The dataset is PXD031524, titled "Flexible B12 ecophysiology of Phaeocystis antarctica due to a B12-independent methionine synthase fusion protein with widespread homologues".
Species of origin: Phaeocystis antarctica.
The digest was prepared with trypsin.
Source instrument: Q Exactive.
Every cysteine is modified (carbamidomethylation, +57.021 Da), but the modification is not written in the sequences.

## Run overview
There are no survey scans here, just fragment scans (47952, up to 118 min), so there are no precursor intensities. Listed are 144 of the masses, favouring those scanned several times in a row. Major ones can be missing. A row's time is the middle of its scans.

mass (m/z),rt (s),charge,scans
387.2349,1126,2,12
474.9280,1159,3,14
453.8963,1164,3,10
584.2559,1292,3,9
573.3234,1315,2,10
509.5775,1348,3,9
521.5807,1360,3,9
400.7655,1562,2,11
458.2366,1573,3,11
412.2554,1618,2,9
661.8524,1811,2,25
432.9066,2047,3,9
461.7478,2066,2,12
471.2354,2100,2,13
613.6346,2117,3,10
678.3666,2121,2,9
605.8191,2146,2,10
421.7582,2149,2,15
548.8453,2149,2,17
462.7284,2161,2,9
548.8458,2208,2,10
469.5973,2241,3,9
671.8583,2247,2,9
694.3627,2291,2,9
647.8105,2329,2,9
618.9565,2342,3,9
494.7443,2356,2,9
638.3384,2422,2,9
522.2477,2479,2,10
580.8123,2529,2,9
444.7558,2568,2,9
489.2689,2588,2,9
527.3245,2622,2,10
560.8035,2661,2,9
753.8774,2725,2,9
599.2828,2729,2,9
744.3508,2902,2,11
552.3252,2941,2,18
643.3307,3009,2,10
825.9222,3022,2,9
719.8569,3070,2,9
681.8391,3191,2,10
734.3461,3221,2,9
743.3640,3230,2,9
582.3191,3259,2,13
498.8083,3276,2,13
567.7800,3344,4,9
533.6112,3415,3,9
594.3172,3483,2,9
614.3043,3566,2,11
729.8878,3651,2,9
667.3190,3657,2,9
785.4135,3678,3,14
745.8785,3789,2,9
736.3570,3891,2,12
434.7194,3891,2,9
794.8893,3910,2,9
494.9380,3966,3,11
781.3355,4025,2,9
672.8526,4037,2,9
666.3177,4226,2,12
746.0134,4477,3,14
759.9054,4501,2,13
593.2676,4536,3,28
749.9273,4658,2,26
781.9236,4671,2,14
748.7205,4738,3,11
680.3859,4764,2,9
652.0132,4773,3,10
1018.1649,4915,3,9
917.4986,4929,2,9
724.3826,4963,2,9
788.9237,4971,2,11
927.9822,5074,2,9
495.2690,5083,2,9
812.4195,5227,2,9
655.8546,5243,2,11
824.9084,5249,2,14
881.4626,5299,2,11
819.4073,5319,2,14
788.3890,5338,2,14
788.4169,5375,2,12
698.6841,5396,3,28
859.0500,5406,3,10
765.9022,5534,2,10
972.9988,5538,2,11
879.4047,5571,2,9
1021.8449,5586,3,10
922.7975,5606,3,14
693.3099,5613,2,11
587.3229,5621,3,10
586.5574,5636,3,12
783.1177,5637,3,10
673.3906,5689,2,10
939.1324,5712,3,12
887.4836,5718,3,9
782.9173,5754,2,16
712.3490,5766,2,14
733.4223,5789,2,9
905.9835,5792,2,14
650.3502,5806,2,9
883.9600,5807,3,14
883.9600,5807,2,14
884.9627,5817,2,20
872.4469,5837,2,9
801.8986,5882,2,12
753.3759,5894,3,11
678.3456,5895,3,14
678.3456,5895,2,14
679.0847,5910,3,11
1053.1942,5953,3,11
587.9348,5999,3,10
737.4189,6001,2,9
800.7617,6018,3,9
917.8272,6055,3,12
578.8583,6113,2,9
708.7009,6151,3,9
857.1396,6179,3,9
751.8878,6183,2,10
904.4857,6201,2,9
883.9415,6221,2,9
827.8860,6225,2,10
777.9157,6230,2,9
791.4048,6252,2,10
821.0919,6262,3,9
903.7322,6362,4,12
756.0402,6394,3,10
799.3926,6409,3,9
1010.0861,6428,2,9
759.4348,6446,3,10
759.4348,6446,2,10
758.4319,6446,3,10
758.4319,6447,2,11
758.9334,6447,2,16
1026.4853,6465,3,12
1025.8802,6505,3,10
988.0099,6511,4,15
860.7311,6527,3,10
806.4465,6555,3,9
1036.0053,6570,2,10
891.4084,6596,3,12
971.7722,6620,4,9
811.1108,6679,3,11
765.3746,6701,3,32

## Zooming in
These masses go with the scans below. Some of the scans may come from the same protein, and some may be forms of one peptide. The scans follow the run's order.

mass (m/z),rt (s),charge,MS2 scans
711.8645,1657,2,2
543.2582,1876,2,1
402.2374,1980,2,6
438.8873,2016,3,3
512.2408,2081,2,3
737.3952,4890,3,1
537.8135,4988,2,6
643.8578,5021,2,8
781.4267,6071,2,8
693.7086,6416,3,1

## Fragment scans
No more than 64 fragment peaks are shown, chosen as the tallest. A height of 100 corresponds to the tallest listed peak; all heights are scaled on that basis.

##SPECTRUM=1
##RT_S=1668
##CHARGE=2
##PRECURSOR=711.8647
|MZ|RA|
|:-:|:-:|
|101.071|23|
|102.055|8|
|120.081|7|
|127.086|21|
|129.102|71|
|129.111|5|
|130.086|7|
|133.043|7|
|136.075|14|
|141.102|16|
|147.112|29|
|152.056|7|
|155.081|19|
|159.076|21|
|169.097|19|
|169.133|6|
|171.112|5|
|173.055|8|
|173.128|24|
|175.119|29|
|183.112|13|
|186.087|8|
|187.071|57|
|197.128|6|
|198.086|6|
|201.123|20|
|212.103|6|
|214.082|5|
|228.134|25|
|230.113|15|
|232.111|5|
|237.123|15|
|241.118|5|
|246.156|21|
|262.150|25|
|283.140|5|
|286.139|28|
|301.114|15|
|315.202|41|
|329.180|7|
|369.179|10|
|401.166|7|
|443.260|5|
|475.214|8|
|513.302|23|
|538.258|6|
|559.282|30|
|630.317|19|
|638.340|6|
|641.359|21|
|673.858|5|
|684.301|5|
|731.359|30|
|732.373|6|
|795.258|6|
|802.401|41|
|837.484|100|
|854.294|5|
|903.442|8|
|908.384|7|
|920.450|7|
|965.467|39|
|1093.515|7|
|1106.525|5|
Peaks accounted for:
mz,ion
101.071,immonium Q
129.102,y1-H2O
130.086,y1-NH3
147.112,y1
171.112,b2
201.123,y2-NH3
228.134,int. VGA
283.140,int. GQP
286.139,b3
301.114,int. DGQ
315.202,y3
401.166,b4
513.302,y5
641.359,y7
837.484,y9
Ranking:
- LGDDGQPVGAPTPAK [0.99]
Source protein: Uncharacterized protein (PANT1444_LOCUS6113, A0A7S0HG97)

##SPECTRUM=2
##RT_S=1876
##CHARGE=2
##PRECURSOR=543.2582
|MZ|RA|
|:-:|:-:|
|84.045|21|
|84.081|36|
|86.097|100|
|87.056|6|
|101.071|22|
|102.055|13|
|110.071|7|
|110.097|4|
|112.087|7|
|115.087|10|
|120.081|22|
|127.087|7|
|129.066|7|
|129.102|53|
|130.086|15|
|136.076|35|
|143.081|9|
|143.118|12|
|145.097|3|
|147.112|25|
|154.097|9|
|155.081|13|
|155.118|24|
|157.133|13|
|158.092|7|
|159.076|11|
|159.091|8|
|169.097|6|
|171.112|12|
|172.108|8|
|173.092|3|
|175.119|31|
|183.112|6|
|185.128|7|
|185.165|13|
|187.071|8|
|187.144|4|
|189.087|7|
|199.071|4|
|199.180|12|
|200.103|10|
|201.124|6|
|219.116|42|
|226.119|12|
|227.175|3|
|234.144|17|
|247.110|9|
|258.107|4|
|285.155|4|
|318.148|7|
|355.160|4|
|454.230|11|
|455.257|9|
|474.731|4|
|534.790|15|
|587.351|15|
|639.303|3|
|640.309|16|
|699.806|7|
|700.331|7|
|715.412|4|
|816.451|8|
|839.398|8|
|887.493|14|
Peaks accounted for:
mz,ion
84.045,immonium Q-NH3
84.081,immonium K-NH3
101.071,immonium Q
129.102,y1-H2O
130.086,y1-NH3
136.076,immonium Y
147.112,y1
159.091,immonium W
183.112,b2-CH4SO
219.116,a2
234.144,y2
247.110,b2
318.148,b3
454.230,y4
640.309,y5
839.398,y7
Ranking:
- M(+15.99)VAQWGYSK [0.99]
Source protein: Peptidase M41 domain-containing protein (PANT1444_LOCUS16441, A0A6T7TIZ0)
Apparently also in the isolation window: QAATQGLLER, 2+, precursor 543.80. Ions: y1 175.119, b2 200.103, y5 587.351, y6 715.412, y7 816.451, y8 887.493

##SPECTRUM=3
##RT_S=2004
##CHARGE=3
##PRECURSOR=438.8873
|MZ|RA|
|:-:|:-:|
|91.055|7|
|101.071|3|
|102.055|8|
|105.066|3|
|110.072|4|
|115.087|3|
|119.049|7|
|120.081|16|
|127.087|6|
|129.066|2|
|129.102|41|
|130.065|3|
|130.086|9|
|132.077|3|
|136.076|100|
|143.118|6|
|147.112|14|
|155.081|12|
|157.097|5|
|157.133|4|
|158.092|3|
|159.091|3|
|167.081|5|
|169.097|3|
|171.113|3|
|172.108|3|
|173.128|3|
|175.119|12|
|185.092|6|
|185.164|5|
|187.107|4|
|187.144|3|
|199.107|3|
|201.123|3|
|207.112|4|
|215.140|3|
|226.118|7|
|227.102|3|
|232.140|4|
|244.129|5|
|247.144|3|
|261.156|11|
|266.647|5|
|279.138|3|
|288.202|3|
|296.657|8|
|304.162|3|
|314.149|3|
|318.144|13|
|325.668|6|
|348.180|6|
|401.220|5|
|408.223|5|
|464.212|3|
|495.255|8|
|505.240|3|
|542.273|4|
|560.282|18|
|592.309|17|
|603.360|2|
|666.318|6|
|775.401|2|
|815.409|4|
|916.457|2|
Peaks accounted for:
mz,ion
120.081,immonium F
127.087,int. PG-CO
129.102,y1-H2O
130.086,y1-NH3
136.076,immonium Y
147.112,y1
155.081,int. PG
157.097,int. PS-CO
167.081,int. PS-H2O
185.092,int. PS
226.118,b3-NH3
244.129,y2-NH3
261.156,y2
296.657,y5(2+)
318.144,int. PGY
408.223,y3
495.255,y4
542.273,b6-H2O
560.282,b6
592.309,y5
Ranking:
- GGKPGYYPSFNK [0.99]
Source protein: Chlorophyll a-b binding protein, chloroplastic (PANT1444_LOCUS2378, A0A7S0E0K2)

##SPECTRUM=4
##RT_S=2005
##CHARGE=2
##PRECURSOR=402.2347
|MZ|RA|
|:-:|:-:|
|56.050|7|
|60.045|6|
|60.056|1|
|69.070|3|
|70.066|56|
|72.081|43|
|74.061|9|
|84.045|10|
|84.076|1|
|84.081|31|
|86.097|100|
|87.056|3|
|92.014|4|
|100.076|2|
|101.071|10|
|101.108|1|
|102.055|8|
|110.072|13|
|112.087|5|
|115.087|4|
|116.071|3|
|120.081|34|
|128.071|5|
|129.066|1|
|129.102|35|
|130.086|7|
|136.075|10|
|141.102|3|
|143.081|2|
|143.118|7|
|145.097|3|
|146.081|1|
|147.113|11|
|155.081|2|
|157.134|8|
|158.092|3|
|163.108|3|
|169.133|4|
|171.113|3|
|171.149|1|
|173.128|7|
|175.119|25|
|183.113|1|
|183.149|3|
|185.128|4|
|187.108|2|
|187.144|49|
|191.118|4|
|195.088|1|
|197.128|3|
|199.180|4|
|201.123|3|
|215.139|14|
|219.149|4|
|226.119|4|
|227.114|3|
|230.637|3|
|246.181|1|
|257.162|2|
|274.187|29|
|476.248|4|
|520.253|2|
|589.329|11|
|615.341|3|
Peaks accounted for:
mz,ion
60.045,immonium S
72.081,immonium V
74.061,a1
86.097,immonium L/I
112.087,immonium R-NH3
158.092,y1-NH3
173.128,int. IS-CO
175.119,y1
183.113,int. IS-H2O
187.144,a2
197.128,b2-H2O
201.123,int. IS
215.139,b2
257.162,y2-NH3
274.187,y2
476.248,y4
589.329,y5
Ranking:
- TLISDVR [0.90]
Source protein: Glutamate-1-semialdehyde 2,1-aminomutase (PANT1444_LOCUS8725, A0A7S0HM76)

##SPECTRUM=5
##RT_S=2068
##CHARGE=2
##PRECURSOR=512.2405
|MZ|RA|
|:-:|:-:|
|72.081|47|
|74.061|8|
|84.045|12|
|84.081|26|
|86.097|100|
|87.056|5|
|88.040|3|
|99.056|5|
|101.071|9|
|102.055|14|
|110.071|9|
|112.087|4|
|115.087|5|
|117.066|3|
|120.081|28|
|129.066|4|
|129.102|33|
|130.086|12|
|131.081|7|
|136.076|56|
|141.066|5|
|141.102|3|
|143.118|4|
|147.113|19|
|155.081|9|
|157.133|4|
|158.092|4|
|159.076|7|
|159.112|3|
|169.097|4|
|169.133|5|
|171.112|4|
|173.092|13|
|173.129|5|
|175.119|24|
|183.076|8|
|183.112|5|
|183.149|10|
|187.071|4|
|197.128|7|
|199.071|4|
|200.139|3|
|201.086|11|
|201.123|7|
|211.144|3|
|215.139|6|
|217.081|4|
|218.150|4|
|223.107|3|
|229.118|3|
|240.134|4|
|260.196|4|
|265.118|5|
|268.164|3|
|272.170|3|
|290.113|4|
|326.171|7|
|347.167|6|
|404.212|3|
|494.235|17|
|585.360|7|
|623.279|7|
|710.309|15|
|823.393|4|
Peaks accounted for:
mz,ion
84.045,immonium E-H2O
86.097,immonium L/I
88.040,immonium D
102.055,a1
112.087,immonium R-NH3
120.081,immonium F
158.092,y1-NH3
173.092,a2
175.119,y1
183.076,b2-H2O
201.086,b2
347.167,y3
494.235,y4
623.279,y5
710.309,y6
823.393,y7
Ranking:
- EALSEFGDR [0.99]
Source protein: Geranylgeranyl diphosphate synthase (PANT1444_LOCUS5890, A0A7S0HFI3)

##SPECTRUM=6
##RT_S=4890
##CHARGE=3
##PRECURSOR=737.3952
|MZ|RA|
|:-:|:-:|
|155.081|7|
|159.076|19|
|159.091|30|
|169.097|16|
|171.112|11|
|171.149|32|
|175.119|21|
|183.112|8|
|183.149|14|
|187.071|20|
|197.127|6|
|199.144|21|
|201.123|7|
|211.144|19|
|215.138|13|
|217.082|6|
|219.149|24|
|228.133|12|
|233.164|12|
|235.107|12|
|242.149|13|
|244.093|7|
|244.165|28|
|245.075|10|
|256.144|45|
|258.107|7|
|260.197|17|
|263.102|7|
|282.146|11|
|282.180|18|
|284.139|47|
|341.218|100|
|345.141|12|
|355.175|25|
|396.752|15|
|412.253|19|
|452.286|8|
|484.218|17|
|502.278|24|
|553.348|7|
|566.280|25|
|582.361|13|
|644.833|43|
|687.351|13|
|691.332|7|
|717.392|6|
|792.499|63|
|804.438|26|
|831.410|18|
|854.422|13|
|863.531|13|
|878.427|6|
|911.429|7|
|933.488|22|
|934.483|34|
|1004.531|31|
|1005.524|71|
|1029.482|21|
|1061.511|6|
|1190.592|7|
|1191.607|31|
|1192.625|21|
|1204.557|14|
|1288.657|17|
Peaks accounted for:
mz,ion
171.112,y3(2+)
171.149,a2
199.144,b2
242.149,int. AVA
244.165,y2
258.107,int. GEA
282.180,b3-H2O
341.218,y3
345.141,int. ASGE
396.752,y8(2+)
412.253,y4
452.286,int. PLAVA
582.361,y6
691.332,b6
792.499,y8
863.531,y9
Ranking:
- VVTFDELQASGEAAPLAVAPPK [0.90]
Source protein: AMP-dependent synthetase/ligase domain-containing protein (PANT1444_LOCUS4085, A0A7S0HFZ1)

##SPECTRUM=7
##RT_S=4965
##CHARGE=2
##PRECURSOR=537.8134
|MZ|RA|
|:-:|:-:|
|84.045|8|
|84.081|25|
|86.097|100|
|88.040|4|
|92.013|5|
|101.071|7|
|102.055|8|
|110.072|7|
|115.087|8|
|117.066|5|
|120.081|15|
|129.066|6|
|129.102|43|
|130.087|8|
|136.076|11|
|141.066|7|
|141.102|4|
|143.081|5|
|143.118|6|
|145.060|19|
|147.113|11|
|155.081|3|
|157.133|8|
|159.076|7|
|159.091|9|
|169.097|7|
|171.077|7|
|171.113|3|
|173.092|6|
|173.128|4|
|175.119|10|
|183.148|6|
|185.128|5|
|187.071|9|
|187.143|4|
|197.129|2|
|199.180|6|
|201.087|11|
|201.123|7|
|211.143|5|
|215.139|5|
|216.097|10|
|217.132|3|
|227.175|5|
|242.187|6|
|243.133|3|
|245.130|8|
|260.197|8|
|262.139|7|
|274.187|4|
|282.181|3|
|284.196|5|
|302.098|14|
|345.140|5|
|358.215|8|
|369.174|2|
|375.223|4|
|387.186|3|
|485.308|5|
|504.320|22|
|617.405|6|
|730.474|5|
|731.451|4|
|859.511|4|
Peaks accounted for:
mz,ion
84.045,immonium E-H2O
84.081,immonium K-NH3
86.097,immonium L/I
102.055,immonium E
117.066,a2
120.081,immonium F
129.102,y1-H2O
130.087,y1-NH3
145.060,b2
147.113,y1
216.097,b3
242.187,y2-H2O
260.197,y2
345.140,b4
358.215,int. IPF
504.320,y4
617.405,y5
Ranking:
- SGAEIIPFLK [0.99]
Source protein: ADP,ATP carrier protein (PANT1444_LOCUS6771, A0A7S0HGL0)

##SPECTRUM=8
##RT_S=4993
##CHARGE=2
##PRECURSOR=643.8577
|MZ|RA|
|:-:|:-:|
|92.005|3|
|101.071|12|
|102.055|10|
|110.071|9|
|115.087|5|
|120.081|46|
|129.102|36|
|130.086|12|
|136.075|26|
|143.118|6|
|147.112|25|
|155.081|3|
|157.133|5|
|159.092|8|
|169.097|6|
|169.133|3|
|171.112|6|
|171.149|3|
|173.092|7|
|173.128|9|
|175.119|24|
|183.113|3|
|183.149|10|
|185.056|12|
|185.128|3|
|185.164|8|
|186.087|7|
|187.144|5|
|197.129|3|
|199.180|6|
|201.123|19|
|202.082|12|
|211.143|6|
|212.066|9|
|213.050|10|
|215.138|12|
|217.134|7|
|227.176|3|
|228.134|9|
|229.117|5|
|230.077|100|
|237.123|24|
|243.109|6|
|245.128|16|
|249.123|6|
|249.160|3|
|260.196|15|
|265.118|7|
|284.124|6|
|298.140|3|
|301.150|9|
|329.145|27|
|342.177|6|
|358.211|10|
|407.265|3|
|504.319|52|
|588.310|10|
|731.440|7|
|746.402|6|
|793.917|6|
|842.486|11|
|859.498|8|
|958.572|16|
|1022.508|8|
Peaks accounted for:
mz,ion
101.071,immonium Q
120.081,immonium F
129.102,y1-H2O
130.086,y1-NH3
147.112,y1
183.149,int. IP-CO
202.082,a2
211.143,int. IP
212.066,b2-H2O
213.050,b2-NH3
217.134,int. PF-CO
228.134,int. VQ
230.077,b2
243.109,int. QN
245.128,int. PF
260.196,y2
301.150,a3
329.145,b3
342.177,int. VQN
358.211,int. IPF
407.265,y3
504.319,y4
731.440,y6
859.498,y7
958.572,y8
Ranking:
- DNVVQNIPFLK [0.99]
Source protein: Uncharacterized protein (PANT1444_LOCUS11141, A0A7S0EQB7)

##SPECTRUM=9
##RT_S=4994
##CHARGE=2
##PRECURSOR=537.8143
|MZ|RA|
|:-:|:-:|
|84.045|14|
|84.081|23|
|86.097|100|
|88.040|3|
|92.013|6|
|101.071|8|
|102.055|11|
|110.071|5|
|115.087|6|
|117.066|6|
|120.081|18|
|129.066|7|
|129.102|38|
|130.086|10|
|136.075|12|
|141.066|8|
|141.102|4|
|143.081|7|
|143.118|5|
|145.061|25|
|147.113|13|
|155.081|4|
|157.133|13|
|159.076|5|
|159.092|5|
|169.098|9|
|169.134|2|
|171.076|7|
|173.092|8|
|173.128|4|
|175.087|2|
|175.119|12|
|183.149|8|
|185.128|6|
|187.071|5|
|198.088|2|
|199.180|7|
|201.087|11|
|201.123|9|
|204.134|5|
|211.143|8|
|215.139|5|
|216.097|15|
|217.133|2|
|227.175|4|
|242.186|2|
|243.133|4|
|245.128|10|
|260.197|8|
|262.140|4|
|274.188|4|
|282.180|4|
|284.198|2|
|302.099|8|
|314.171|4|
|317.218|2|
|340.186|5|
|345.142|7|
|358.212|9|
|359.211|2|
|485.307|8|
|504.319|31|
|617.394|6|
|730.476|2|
The same precursor as scan 7 and at about the same time. Shared peaks include that scan's b2, b3, b4, y1, y2, y4 and y5.
Peaks accounted for:
mz,ion
84.045,immonium E-H2O
84.081,immonium K-NH3
86.097,immonium L/I
102.055,immonium E
117.066,a2
120.081,immonium F
129.102,y1-H2O
130.086,y1-NH3
145.061,b2
147.113,y1
198.088,b3-H2O
216.097,b3
242.186,y2-H2O
260.197,y2
314.171,int. AEI
345.142,b4
358.212,int. IPF
504.319,y4
617.394,y5
730.476,y6
Ranking:
- SGAEIIPFLK [0.99]
Source protein: ADP,ATP carrier protein (PANT1444_LOCUS6771, A0A7S0HGL0)

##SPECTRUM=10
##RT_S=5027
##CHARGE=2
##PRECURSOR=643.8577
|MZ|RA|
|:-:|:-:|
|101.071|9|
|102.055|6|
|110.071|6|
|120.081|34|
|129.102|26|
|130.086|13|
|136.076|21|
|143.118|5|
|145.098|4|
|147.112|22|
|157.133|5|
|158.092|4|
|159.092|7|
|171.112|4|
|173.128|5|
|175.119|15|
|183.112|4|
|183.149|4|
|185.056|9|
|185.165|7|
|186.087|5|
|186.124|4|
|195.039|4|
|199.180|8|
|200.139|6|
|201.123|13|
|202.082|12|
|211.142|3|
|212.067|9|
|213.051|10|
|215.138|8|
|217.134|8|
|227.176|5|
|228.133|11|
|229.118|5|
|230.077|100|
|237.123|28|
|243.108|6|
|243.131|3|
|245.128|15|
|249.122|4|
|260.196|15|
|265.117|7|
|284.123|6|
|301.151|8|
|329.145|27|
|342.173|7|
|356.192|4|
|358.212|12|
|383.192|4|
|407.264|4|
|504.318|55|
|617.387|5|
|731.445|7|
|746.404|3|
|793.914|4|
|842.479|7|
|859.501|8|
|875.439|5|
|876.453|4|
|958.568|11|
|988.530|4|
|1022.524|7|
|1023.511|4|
The same precursor as scan 8. Shared peaks include scan 8's b3, y1, y2, y3, y4, y6, y7 and y8.
Peaks accounted for:
mz,ion
101.071,immonium Q
120.081,immonium F
129.102,y1-H2O
130.086,y1-NH3
147.112,y1
183.149,int. IP-CO
200.139,int. VQ-CO
202.082,a2
211.142,int. IP
212.067,b2-H2O
213.051,b2-NH3
217.134,int. PF-CO
228.133,int. VQ
230.077,b2
243.108,int. QN
245.128,int. PF
260.196,y2
301.151,a3
329.145,b3
356.192,int. QNI
358.212,int. IPF
407.264,y3
504.318,y4
731.445,y6
842.479,y7-NH3
859.501,y7
958.568,y8
Ranking:
- DNVVQNIPFLK [0.99]
Source protein: Uncharacterized protein (PANT1444_LOCUS11141, A0A7S0EQB7)

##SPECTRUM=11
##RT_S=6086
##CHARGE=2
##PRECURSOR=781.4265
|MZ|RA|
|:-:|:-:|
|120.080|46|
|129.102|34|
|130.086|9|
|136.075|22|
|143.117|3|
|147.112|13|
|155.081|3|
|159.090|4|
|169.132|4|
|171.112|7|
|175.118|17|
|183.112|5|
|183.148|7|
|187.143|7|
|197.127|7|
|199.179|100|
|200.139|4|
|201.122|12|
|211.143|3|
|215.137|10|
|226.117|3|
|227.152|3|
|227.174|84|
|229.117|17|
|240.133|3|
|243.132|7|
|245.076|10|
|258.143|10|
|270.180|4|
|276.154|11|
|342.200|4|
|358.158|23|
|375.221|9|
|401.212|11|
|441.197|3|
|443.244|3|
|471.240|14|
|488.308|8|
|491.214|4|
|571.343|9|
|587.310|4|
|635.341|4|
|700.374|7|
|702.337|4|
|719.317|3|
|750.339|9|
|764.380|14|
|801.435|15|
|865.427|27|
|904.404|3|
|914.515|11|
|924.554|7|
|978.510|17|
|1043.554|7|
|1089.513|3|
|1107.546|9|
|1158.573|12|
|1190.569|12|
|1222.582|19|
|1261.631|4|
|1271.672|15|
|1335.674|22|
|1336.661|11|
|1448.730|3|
Peaks accounted for:
mz,ion
129.102,y1-H2O
130.086,y1-NH3
147.112,y1
187.143,int. LT-CO
197.127,int. LT-H2O
199.179,a2
201.122,int. LD-CO
215.137,int. LT
227.174,b2
229.117,int. LD
243.132,int. EL
245.076,int. DE
258.143,y2-H2O
276.154,y2
342.200,int. LLD
358.158,int. LDE
375.221,y3
471.240,int. LLDE
488.308,y4
491.214,int. LTEM(+15.99)
571.343,y5-CH4SO
635.341,y5
764.380,y6
801.435,y7-CH4SO
865.427,y7
914.515,y8-CH4SO
978.510,y8
1043.554,y9-CH4SO
1107.546,y9
1222.582,y10
1271.672,y11-CH4SO
1335.674,y11
Ranking:
- ILLDELTEM(+15.99)LVEK [0.99]
Source protein: Peptidase M41 domain-containing protein (PANT1444_LOCUS16441, A0A6T7TIZ0)

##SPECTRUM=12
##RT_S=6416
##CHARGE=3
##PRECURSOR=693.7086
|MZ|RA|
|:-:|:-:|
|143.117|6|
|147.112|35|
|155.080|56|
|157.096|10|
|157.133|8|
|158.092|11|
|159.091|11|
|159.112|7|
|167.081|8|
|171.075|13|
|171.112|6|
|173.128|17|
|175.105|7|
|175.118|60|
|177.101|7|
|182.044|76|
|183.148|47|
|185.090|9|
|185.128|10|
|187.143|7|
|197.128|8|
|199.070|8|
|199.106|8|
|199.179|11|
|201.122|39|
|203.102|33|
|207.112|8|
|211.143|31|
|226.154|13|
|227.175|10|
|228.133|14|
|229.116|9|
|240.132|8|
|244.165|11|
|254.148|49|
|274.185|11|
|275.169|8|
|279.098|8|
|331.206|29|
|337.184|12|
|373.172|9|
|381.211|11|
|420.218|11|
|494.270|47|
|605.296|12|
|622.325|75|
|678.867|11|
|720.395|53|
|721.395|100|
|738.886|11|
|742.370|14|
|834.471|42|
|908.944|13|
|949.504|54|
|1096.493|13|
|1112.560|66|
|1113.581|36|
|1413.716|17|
Peaks accounted for:
mz,ion
155.080,int. PG
157.096,int. GV
158.092,y1-NH3
171.112,int. TP-CO
173.128,int. VT-CO
175.105,a2
175.118,y1
183.148,int. PL-CO
185.090,b2-H2O
199.106,int. TP
201.122,int. VT
203.102,b2
211.143,int. PL
228.133,int. VQ
229.116,int. DL
254.148,int. PGV
274.185,y2
279.098,int. YD
331.206,y3
494.270,y4
605.296,y5-NH3
622.325,y5
721.395,y6
834.471,y7
949.504,y8
1112.560,y9
1413.716,y12
Ranking:
- TTPLPGVTTVYDLVQYGVR [0.99]
Source protein: AMP-dependent synthetase/ligase domain-containing protein (PANT1444_LOCUS4085, A0A7S0HFZ1)

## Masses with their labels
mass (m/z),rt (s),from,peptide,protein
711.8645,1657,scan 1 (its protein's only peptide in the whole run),LGDDGQPVGAPTPAK,Uncharacterized protein (A0A7S0HG97) (rests on one peptide)
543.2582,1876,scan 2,M(+15.99)VAQWGYSK,Peptidase M41 domain-containing protein (A0A6T7TIZ0)
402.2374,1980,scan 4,TLISDVR,"Glutamate-1-semialdehyde 2,1-aminomutase (A0A7S0HM76)"
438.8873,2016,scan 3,GGKPGYYPSFNK,"Chlorophyll a-b binding protein, chloroplastic (A0A7S0E0K2)"
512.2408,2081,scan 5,EALSEFGDR,Geranylgeranyl diphosphate synthase (A0A7S0HFI3)
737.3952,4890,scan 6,VVTFDELQASGEAAPLAVAPPK,AMP-dependent synthetase/ligase domain-containing protein (A0A7S0HFZ1)
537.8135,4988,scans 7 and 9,SGAEIIPFLK,"ADP,ATP carrier protein (A0A7S0HGL0)"
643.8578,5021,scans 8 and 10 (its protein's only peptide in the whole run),DNVVQNIPFLK,Uncharacterized protein (A0A7S0EQB7) (rests on one peptide)
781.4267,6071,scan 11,ILLDELTEM(+15.99)LVEK,Peptidase M41 domain-containing protein (A0A6T7TIZ0)
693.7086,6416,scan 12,TTPLPGVTTVYDLVQYGVR,AMP-dependent synthetase/ligase domain-containing protein (A0A7S0HFZ1)

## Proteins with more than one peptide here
- Scans 2 and 11: 2 peptides of Peptidase M41 domain-containing protein (PANT1444_LOCUS16441, A0A6T7TIZ0). These scans cover residues 72-80 and 134-146 of its 179 residues.
- Scans 6 and 12: 2 peptides of AMP-dependent synthetase/ligase domain-containing protein (PANT1444_LOCUS4085, A0A7S0HFZ1). These scans cover residues 81-99 and 272-293 of its 442 residues.